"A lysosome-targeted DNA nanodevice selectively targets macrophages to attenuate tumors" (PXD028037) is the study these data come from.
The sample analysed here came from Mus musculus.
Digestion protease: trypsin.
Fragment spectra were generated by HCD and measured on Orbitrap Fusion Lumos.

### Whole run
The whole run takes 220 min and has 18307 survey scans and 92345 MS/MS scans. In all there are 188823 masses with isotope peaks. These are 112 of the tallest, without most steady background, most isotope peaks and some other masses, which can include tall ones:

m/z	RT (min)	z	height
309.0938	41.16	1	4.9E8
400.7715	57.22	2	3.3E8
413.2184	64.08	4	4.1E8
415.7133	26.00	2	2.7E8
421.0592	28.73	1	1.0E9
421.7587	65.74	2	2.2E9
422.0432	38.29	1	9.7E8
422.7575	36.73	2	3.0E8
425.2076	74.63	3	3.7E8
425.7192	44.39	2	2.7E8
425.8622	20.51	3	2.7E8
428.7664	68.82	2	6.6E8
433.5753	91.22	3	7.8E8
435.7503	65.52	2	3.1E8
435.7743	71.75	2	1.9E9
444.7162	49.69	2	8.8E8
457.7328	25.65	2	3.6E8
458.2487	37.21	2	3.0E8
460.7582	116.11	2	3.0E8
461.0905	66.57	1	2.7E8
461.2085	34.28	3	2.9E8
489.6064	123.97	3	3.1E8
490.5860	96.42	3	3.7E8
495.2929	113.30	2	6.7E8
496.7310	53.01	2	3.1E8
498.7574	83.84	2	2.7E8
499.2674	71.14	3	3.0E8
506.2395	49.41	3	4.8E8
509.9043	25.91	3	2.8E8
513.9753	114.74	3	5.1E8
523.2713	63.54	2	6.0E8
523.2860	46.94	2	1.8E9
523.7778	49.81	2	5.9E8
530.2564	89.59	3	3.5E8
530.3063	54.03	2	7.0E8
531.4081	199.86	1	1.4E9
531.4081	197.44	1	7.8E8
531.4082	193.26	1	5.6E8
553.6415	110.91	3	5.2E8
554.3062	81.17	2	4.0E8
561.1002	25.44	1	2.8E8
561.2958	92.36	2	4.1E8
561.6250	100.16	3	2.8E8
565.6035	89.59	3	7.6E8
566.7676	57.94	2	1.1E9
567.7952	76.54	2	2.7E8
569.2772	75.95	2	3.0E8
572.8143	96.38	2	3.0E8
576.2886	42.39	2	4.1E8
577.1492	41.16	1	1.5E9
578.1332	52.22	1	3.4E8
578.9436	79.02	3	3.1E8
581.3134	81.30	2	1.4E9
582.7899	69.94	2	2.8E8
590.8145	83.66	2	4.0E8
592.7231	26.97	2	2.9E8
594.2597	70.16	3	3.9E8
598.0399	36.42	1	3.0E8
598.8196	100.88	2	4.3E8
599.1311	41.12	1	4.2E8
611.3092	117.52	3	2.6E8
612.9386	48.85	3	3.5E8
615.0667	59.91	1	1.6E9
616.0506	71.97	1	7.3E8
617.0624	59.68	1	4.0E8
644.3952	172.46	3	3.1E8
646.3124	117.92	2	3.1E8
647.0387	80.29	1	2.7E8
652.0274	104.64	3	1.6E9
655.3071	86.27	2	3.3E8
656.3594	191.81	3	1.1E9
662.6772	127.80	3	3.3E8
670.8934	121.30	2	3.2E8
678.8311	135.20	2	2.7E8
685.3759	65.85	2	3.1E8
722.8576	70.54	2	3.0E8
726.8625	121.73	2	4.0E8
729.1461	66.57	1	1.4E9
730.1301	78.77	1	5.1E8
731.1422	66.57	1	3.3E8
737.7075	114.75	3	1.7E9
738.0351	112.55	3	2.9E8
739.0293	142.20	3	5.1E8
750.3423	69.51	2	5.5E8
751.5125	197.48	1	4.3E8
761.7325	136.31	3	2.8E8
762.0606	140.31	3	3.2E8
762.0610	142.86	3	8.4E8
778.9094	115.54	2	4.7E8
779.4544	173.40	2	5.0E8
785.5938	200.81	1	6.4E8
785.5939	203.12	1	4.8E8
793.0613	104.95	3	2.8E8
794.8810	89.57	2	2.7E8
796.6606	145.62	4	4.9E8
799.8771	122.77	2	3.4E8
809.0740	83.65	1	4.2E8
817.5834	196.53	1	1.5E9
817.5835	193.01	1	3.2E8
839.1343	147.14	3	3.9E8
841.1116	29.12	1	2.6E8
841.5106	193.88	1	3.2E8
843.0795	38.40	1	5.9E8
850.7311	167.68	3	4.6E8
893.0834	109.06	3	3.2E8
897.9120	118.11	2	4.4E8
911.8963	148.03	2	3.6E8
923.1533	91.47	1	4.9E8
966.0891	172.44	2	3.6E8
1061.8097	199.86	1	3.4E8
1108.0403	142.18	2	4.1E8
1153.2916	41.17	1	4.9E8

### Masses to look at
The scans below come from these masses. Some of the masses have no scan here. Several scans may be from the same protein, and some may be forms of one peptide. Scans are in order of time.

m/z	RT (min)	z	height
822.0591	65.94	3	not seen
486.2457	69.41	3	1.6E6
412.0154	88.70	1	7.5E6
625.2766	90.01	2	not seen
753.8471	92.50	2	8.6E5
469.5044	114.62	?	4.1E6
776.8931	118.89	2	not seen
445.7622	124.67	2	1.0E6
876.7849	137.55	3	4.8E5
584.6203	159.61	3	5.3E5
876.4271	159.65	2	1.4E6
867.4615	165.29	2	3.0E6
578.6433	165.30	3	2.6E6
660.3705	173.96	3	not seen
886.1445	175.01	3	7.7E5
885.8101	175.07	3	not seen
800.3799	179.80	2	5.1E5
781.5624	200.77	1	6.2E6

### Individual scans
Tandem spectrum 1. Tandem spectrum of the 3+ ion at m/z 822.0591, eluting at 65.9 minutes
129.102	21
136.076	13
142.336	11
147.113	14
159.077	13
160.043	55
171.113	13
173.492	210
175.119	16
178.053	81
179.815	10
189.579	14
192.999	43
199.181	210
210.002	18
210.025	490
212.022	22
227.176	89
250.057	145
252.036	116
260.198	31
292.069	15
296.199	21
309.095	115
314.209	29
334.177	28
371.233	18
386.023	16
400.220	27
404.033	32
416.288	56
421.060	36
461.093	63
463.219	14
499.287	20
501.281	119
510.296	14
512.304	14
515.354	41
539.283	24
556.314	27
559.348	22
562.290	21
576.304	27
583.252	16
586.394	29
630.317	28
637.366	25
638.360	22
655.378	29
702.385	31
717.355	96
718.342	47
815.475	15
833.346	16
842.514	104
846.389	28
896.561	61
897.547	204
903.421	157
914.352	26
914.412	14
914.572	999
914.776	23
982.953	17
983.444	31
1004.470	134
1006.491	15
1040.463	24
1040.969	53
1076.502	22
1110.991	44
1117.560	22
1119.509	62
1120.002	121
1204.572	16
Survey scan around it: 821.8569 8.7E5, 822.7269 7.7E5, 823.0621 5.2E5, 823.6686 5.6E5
Match: IISANGC(+57.02)KVDN(+0.98)SSLTGESEPQTR
Conf.: 80%
Other contenders: IISAN(+0.98)GC(+57.02)KVDNSSLTGESEPQTR, probability 10%
The fragments leave the site open.
Assigned peaks for the leading candidate:
y(1): 175.119
a(2): 199.181
b(2): 227.176
b(3)-H2O: 296.199
b(3): 314.209
b(5): 499.287
y(4): 501.281
b(6)-NH3: 539.283
b(6): 556.314
y(5): 630.317
y(6): 717.355
y(7): 846.389
y(8): 903.421
y(18)^2: 983.444
y(9): 1004.470
y(19)^2: 1040.463
y(19)^2 isotope: 1040.969
y(21)-NH3^2: 1110.991
y(10): 1117.560
y(21)^2: 1119.509
y(21)^2 isotope: 1120.002
y(11): 1204.572

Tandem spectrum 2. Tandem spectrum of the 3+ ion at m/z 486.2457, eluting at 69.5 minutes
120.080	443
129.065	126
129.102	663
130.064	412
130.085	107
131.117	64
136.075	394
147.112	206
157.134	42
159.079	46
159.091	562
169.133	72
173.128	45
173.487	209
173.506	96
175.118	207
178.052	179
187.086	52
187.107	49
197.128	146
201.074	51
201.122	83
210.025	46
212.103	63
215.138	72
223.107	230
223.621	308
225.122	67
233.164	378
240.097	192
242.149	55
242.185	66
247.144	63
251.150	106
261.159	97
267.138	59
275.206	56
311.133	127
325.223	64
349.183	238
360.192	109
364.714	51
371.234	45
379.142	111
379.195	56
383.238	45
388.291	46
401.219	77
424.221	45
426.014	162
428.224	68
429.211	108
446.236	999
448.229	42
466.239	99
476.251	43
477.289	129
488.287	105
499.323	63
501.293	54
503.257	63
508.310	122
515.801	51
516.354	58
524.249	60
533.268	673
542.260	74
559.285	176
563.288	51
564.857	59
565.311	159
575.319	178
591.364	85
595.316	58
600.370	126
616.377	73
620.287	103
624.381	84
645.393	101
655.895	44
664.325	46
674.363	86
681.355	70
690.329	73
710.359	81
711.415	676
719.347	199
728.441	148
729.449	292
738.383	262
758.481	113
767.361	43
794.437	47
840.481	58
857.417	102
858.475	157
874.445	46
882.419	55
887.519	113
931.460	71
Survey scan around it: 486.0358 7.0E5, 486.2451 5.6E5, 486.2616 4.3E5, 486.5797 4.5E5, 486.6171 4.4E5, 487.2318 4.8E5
Match: SYKPVYWSPSSR
Conf.: 99%
Other contenders: n/a
Assigned peaks:
Imm-Y: 136.075
Imm-W: 159.091
y(1): 175.118
a(2): 223.107
y(4)^2: 223.621
y(5)^2: 267.138
KPV internal: 325.223
y(3): 349.183
PVY internal: 360.192
b(3): 379.195
y(4)-H2O: 428.224
y(4)-NH3: 429.211
y(4): 446.236
b(4): 476.251
YKPV internal: 488.287
y(5): 533.268
b(5): 575.319
y(6): 719.347
b(6): 738.383
y(7): 882.419

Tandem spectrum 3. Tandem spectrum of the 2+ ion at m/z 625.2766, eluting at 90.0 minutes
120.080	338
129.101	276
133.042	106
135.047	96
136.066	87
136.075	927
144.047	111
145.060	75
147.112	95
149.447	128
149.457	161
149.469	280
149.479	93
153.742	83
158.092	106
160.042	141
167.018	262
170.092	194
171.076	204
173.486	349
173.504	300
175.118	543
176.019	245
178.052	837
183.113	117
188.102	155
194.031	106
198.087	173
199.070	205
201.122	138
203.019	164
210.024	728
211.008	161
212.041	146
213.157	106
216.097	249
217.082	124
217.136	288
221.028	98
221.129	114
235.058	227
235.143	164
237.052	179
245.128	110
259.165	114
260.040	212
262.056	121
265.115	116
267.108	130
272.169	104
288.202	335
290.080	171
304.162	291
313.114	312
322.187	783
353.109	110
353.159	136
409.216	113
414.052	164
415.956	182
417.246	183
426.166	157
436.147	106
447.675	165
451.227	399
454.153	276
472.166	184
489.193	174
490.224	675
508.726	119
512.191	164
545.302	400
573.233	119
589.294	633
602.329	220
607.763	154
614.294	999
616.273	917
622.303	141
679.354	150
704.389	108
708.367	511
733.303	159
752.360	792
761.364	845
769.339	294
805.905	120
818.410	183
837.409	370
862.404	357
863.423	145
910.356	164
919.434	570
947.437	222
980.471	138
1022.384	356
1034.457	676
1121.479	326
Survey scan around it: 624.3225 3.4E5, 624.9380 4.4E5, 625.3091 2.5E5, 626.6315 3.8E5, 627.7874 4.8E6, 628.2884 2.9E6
Match: QSN(+0.98)GTFYEFR
Conf.: 99%
Other contenders: n/a
Assigned peaks:
Imm-F: 120.080
Imm-Y: 136.075
y(1)-NH3: 158.092
y(1): 175.118
a(2): 188.102
b(2)-H2O: 198.087
b(2)-NH3: 199.070
b(2): 216.097
b(3)-H2O: 313.114
y(2): 322.187
y(3): 451.227
b(5)-NH3: 472.166
b(5): 489.193
y(8)-H2O^2: 508.726
y(4): 614.294
prec-H2O^2: 616.273
y(5): 761.364
y(6): 862.404
b(8)-H2O: 910.356
y(7): 919.434
y(8): 1034.457
y(9): 1121.479

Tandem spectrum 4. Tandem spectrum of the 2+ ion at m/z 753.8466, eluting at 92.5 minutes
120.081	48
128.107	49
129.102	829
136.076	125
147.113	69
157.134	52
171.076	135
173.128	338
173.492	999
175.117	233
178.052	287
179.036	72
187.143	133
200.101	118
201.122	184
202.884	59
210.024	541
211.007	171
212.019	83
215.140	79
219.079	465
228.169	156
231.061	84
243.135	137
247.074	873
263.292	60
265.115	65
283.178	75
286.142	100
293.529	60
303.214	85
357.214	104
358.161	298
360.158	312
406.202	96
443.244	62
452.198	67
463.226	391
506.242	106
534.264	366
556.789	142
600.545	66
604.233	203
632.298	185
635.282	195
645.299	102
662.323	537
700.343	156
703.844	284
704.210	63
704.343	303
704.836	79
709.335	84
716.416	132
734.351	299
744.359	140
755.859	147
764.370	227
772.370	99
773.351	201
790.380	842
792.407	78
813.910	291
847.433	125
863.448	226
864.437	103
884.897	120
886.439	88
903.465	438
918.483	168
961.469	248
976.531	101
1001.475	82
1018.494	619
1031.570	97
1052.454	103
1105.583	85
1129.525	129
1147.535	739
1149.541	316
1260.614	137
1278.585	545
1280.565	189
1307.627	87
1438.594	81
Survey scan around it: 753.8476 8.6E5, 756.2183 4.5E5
Match: DMIEDIQQAGSGSR
Conf.: 99%
Other contenders: n/a
Assigned peaks:
y(1): 175.117
a(2): 219.079
b(2): 247.074
IED internal: 358.161
b(3): 360.158
y(4): 406.202
y(5): 463.226
y(6): 534.264
b(5): 604.233
y(7)-NH3: 645.299
y(7): 662.323
y(8)-H2O: 772.370
y(8)-NH3: 773.351
y(8): 790.380
y(9)-NH3: 886.439
y(9): 903.465
y(10)-NH3: 1001.475
y(10): 1018.494
y(11)-H2O: 1129.525
y(11): 1147.535
y(12): 1260.614
Further peaks fit a co-eluting peptide: VKEGMNIVEAMER, 2+, precursor 753.38. Ions: b(2) 228.169, b(3) 357.214, y(4) 506.242, y(5) 635.282, y(6) 734.351, y(7) 847.433, y(10) 1149.541, y(11) 1278.585

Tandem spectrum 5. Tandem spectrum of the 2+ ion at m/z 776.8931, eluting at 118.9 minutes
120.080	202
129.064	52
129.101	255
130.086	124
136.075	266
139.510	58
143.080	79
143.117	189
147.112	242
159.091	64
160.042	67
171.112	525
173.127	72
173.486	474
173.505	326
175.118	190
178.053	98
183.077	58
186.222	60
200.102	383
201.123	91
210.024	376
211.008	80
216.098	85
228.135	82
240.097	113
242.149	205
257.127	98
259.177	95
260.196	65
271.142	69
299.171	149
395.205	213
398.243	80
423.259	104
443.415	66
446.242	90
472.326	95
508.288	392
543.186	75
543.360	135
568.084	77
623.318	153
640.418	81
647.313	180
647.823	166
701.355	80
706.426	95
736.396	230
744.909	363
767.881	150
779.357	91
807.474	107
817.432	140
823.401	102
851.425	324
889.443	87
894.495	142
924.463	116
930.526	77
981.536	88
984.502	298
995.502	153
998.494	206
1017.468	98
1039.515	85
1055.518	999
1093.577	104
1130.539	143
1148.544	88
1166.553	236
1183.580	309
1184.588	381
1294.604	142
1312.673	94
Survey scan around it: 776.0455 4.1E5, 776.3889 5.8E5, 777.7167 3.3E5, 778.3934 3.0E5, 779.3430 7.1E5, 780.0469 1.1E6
Match: VAAQQGFDLDLGYR
Conf.: 99%
Other contenders: n/a
Assigned peaks:
Imm-F: 120.080
Imm-Y: 136.075
AA internal: 143.080
a(2): 143.117
b(2): 171.112
y(1): 175.118
AQ internal: 200.102
b(3): 242.149
QQ internal: 257.127
AAQ internal: 271.142
y(3): 395.205
y(4): 508.288
y(5): 623.318
y(11)-H2O^2: 647.313
y(6): 736.396
prec-H2O^2: 767.881
y(7): 851.425
y(8): 998.494
y(9): 1055.518
y(10)-NH3: 1166.553
y(10): 1183.580
y(10) isotope: 1184.588
y(11)-NH3: 1294.604
Further peaks fit a co-eluting peptide: AVGAVTSQSTDMAESSTYAAIIR, 3+, precursor 777.05. Ions: b(3) 228.135, b(4) 299.171, y(4) 472.326, y(5) 543.360, y(6) 706.426, y(7) 807.474, y(9) 981.536

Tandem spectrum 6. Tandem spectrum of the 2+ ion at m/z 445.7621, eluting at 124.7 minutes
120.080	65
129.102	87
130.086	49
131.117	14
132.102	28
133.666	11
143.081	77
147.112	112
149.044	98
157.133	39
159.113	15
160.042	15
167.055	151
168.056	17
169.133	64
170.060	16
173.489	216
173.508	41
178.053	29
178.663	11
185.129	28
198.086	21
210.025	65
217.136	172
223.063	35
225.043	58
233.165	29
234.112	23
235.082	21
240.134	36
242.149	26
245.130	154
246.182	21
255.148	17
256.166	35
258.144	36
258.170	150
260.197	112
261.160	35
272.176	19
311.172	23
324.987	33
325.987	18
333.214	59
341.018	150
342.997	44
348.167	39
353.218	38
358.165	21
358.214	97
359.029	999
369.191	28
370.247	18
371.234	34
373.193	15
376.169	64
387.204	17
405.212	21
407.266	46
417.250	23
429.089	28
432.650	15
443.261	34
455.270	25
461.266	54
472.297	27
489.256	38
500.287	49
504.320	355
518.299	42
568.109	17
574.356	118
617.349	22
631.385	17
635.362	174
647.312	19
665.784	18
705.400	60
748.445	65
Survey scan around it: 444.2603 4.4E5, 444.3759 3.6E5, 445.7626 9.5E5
Match: AAIMPFLK
Conf.: 99%
Other contenders: n/a
Assigned peaks:
Imm-F: 120.080
y(1)-H2O: 129.102
y(1)-NH3: 130.086
b(2): 143.081
y(1): 147.112
b(3): 256.166
y(2): 260.197
PFL internal: 358.214
b(4)-H2O: 369.191
MPF internal: 376.169
b(4): 387.204
y(3): 407.266
IMPF internal: 489.256
y(4): 504.320
y(5): 635.362
y(6): 748.445

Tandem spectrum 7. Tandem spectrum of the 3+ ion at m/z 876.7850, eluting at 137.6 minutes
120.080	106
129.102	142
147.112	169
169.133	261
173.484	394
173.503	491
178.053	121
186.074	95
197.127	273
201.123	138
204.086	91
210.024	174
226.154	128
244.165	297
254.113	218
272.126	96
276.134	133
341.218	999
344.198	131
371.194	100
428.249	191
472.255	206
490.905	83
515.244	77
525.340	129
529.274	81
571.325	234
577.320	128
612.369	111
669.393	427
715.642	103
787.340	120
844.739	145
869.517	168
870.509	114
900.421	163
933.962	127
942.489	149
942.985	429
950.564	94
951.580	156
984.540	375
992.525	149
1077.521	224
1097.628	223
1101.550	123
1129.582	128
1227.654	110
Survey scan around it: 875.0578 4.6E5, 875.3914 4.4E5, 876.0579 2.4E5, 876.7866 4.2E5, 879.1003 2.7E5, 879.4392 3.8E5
Match: SSPVFQVPKDDTTELDSLGLASPPK
Conf.: 99%
Other contenders: n/a
Assigned peaks:
Imm-F: 120.080
y(1)-H2O: 129.102
y(1): 147.112
PV-CO internal: 169.133
PV internal: 197.127
SL internal: 201.123
y(2)-H2O: 226.154
y(2): 244.165
b(3)-H2O: 254.113
b(3): 272.126
FQ internal: 276.134
y(3): 341.218
PVF internal: 344.198
b(4): 371.194
y(4): 428.249
PVFQ internal: 472.255
PVFQV internal: 571.325
y(6): 612.369
y(7): 669.393
y(9): 869.517
y(18)-NH3^2: 933.962
y(18)^2: 942.489
y(10): 984.540
y(11): 1097.628
y(21)^2: 1129.582
y(23)^2: 1227.654

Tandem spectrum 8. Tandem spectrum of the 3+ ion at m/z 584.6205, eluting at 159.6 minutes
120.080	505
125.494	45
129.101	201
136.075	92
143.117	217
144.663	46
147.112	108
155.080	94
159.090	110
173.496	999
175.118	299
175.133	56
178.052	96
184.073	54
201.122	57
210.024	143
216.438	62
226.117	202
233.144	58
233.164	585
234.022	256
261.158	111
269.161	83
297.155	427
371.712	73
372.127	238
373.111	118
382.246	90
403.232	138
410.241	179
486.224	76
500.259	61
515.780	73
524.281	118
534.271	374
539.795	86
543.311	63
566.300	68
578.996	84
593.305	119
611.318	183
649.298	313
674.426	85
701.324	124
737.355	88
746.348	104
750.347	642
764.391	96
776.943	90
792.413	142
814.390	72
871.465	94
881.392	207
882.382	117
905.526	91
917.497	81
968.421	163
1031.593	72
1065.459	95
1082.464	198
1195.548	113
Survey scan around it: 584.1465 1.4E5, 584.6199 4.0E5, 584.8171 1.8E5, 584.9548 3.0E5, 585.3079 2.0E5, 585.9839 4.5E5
Match: FIPGAALNSMTDMLDR
Conf.: 99%
Other contenders: n/a
Assigned peaks:
Imm-F: 120.080
y(1): 175.118
PGA internal: 226.117
a(2): 233.164
b(2): 261.158
PGAA internal: 297.155
y(3): 403.232
PGAAL internal: 410.241
PGAALN internal: 524.281
y(4): 534.271
y(5): 649.298
y(14)-H2O^2: 737.355
y(14)^2: 746.348
y(6): 750.347
b(9): 871.465
y(7): 881.392
y(8): 968.421
y(9): 1082.464
y(10): 1195.548

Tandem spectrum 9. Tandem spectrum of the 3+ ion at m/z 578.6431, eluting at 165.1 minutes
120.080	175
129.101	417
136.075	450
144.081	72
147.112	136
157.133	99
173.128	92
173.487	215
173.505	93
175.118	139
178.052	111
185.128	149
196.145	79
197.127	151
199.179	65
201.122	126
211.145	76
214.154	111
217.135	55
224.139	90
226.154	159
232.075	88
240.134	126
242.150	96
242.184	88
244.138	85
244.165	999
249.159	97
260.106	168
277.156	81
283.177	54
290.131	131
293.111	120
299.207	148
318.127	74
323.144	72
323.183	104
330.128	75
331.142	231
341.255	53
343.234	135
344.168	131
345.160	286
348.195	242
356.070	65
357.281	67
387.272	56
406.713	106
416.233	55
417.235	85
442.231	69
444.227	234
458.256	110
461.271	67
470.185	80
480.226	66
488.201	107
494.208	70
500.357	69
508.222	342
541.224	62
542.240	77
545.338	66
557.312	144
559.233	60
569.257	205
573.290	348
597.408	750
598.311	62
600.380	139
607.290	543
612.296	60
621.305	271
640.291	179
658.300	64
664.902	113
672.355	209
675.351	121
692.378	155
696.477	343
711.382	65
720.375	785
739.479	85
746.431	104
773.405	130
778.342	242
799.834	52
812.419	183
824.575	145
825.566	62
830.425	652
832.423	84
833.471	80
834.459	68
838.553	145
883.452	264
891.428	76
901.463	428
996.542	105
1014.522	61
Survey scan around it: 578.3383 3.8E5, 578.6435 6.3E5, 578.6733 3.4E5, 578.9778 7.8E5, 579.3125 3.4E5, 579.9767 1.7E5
Match: VC(+57.02)ALYILAGTVDDVPK
Conf.: 99%
Other contenders: n/a
Assigned peaks:
y(1)-H2O: 129.101
Imm-Y: 136.075
y(1): 147.112
y(2)-H2O: 226.154
LAG internal: 242.150
y(2): 244.165
b(2): 260.106
VDD internal: 330.128
b(3): 331.142
y(3): 343.234
C(+57.02)AL internal: 345.160
y(8)-H2O^2: 406.713
a(4): 416.233
y(9)-H2O^2: 442.231
b(4): 444.227
y(4): 458.256
C(+57.02)ALY internal: 508.222
y(5): 573.290
b(5): 607.290
y(6): 672.355
a(6): 692.378
b(6): 720.375
y(7): 773.405
y(8)-H2O: 812.419
y(8): 830.425
y(9)-H2O: 883.452
y(9): 901.463
y(10)-H2O: 996.542

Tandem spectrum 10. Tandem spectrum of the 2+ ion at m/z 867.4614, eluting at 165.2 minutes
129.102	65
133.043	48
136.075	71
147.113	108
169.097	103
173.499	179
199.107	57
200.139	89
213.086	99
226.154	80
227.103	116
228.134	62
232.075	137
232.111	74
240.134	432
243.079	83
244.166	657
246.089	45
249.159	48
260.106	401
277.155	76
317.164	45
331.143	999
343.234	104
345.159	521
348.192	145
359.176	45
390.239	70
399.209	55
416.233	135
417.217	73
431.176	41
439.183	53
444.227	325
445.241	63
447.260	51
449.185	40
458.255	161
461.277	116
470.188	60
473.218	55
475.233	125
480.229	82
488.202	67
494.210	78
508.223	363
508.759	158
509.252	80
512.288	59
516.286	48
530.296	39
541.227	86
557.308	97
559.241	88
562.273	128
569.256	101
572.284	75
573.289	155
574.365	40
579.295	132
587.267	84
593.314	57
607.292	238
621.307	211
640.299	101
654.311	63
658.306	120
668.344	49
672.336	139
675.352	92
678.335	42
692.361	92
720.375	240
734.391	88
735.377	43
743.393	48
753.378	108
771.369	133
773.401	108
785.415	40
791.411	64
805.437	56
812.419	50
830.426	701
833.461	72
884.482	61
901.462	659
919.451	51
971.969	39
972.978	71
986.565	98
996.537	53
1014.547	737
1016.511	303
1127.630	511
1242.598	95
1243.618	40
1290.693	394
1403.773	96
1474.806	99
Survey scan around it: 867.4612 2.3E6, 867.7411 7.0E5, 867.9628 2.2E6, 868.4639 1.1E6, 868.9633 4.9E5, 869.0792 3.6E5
Same neutral mass as scan 9, at another charge and at about the same time. The peaks in common include scan 9's b(6), y(1), y(2), y(3), y(5), y(7), y(8) and y(9).
Match: VC(+57.02)ALYILAGTVDDVPK
Conf.: 99%
Other contenders: n/a
Assigned peaks:
y(1)-H2O: 129.102
Imm-C(cam): 133.043
Imm-Y: 136.075
y(1): 147.113
y(2)-H2O: 226.154
C(+57.02)A internal: 232.075
a(2): 232.111
y(2): 244.166
LY-CO internal: 249.159
b(2): 260.106
LY internal: 277.155
b(3): 331.143
y(3): 343.234
C(+57.02)AL internal: 345.159
ALY internal: 348.192
LYI internal: 390.239
a(4): 416.233
TVDD internal: 431.176
b(4): 444.227
ALYI internal: 461.277
C(+57.02)ALY internal: 508.223
y(5): 573.289
a(5): 579.295
b(5): 607.292
b(6): 720.375
y(7): 773.401
y(8)-H2O: 812.419
y(8): 830.426
b(7): 833.461
y(9): 901.462
y(10)-H2O: 996.537
y(10): 1014.547
y(11): 1127.630
y(12): 1290.693
y(13): 1403.773
y(14): 1474.806

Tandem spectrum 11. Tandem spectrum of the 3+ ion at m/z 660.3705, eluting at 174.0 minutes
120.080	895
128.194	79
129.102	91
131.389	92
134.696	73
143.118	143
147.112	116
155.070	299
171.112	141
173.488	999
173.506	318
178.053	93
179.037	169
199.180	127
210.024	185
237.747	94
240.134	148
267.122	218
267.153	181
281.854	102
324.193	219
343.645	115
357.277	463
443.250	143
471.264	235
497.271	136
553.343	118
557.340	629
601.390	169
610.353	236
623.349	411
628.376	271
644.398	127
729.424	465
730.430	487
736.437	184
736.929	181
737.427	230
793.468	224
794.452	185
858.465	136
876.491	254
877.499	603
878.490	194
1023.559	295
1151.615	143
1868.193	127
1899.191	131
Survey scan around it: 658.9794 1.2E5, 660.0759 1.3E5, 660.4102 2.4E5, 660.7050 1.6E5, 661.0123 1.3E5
Match: AVSVTALSVQFFTAPTLAR
Conf.: 90%
Other contenders: n/a
Assigned peaks:
Imm-F: 120.080
a(2): 143.118
b(2): 171.112
b(3)-H2O: 240.134
y(5): 557.340
y(6): 628.376
y(8): 876.491
y(9): 1023.559
y(10): 1151.615

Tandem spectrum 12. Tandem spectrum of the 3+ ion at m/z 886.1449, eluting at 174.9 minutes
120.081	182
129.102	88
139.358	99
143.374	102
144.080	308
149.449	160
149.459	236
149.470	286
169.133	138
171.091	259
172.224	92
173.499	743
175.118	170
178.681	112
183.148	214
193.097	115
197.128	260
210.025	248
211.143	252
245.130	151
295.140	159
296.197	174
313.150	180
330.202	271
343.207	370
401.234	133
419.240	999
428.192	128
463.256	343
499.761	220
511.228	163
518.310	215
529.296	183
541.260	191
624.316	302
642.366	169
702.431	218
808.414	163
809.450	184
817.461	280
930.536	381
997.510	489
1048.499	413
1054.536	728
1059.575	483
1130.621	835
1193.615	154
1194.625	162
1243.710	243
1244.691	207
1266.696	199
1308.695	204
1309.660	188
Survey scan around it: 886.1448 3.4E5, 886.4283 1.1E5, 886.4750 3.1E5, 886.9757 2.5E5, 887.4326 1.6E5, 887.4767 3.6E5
Match: LDPSQPAVGNLTPVVLGPEELWPAR at M+1
Conf.: 90%
Other contenders: n/a
Assigned peaks:
y(1): 175.118
PSQ-H2O internal: 295.140
PVV internal: 296.197
PSQ internal: 313.150
y(3): 343.207
y(4): 529.296
b(5): 541.260
y(5): 642.366
b(8): 808.414
y(8): 997.510
y(9): 1054.536
b(12): 1193.615
b(12) isotope: 1194.625
y(11): 1266.696

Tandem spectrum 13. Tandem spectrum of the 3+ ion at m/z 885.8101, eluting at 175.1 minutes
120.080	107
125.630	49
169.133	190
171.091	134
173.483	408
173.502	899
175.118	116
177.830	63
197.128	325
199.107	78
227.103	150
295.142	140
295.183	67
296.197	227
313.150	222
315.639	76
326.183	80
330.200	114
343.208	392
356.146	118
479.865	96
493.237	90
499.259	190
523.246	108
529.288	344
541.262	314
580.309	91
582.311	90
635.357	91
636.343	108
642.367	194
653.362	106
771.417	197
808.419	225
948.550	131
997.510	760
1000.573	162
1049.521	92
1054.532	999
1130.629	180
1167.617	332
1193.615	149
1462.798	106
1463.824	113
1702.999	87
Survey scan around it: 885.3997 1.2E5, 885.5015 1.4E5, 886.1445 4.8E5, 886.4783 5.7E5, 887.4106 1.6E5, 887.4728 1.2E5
Match: LDPSQPAVGNLTPVVLGPEELWPAR
Conf.: 90%
Other contenders: n/a
Assigned peaks:
PV-CO internal: 169.133
y(1): 175.118
PV internal: 197.128
TP internal: 199.107
PE internal: 227.103
PSQ-H2O internal: 295.142
PVV internal: 296.197
PSQ internal: 313.150
y(3)-NH3: 326.183
y(3): 343.208
PEE internal: 356.146
y(8)^2: 499.259
b(5)-H2O: 523.246
y(4): 529.288
b(5): 541.262
PSQPAV internal: 580.309
y(5): 642.367
y(6): 771.417
b(8): 808.419
y(8): 997.510
y(9): 1054.532
y(10): 1167.617
b(12): 1193.615
y(13): 1462.798

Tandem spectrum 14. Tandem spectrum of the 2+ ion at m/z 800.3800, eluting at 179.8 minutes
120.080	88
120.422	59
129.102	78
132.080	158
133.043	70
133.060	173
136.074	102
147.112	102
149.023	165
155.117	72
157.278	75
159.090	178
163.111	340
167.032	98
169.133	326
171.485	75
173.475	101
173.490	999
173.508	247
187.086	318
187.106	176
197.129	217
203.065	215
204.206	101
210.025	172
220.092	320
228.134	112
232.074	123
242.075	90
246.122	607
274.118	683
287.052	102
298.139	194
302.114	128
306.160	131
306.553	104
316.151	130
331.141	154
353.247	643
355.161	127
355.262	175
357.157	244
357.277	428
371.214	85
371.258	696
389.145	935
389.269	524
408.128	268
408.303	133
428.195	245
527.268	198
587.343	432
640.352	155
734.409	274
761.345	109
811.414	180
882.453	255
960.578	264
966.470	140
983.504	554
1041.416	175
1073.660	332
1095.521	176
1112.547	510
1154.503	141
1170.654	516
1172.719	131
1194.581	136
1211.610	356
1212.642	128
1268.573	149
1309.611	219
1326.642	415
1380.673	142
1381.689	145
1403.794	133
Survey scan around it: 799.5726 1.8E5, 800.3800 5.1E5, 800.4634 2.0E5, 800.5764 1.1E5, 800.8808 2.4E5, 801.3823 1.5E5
Match: SWDVETATELLLSN + a sodium ion in place of a proton (+21.982 Da) (site open)
Conf.: 90%
Other contenders: n/a
Assigned peaks:
y(1): 133.060
Imm-W: 159.090
y(2)-NH3: 203.065
y(2): 220.092
a(2): 246.122
b(2): 274.118
y(3)-NH3: 316.151
b(3): 389.145
y(7): 811.414
y(8): 882.453
y(9)-NH3: 966.470
y(9): 983.504
b(9): 1041.416
y(10)-NH3: 1095.521
y(10): 1112.547
b(10): 1154.503
y(11)-NH3: 1194.581
y(11): 1211.610
y(12)-NH3: 1309.611
y(12): 1326.642
b(12): 1380.673

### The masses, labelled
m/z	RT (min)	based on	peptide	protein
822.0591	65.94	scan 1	IISANGC(+57.02)KVDN(+0.98)SSLTGESEPQTR (site uncertain)	Atp1a1
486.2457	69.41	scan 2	SYKPVYWSPSSR	Iars2
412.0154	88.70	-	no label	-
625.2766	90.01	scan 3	QSN(+0.98)GTFYEFR	Nipsnap3b
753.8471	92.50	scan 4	DMIEDIQQAGSGSR	Casp9
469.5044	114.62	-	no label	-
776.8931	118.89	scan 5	VAAQQGFDLDLGYR	Zmiz1
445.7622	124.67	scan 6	AAIMPFLK	Ubr2
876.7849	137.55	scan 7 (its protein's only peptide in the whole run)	SSPVFQVPKDDTTELDSLGLASPPK	Predicted gene, 56451 (A0A338P6I9) (rests on one peptide)
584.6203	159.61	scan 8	FIPGAALNSMTDMLDR	Iars2
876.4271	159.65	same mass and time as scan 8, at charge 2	FIPGAALNSMTDMLDR	Iars2
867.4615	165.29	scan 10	VC(+57.02)ALYILAGTVDDVPK	Mlec
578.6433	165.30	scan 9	VC(+57.02)ALYILAGTVDDVPK	Mlec
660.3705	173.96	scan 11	AVSVTALSVQFFTAPTLAR	Ubr2
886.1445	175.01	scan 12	LDPSQPAVGNLTPVVLGPEELWPAR at M+1	Casp9
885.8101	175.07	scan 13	LDPSQPAVGNLTPVVLGPEELWPAR	Casp9
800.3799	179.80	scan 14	SWDVETATELLLSN plus a sodium ion in place of a proton (+21.982 Da), site not determined	Ube2k
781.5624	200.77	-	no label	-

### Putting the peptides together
- Scans 2 and 8: 2 peptides of Isoleucine--tRNA ligase, mitochondrial (Iars2, Q8BIJ6). These scans cover residues 239-250 and 501-516 of its 1012 residues.
- Scans 4, 12 and 13: 2 peptides of Caspase-9 (Casp9, Q8C3Q9). These scans cover residues 38-51 and 129-153 of its 454 residues.
- Scans 6 and 11: 2 peptides of E3 ubiquitin-protein ligase UBR2 (Ubr2, Q6WKZ8). These scans cover residues 411-429 and 1510-1517 of its 1755 residues.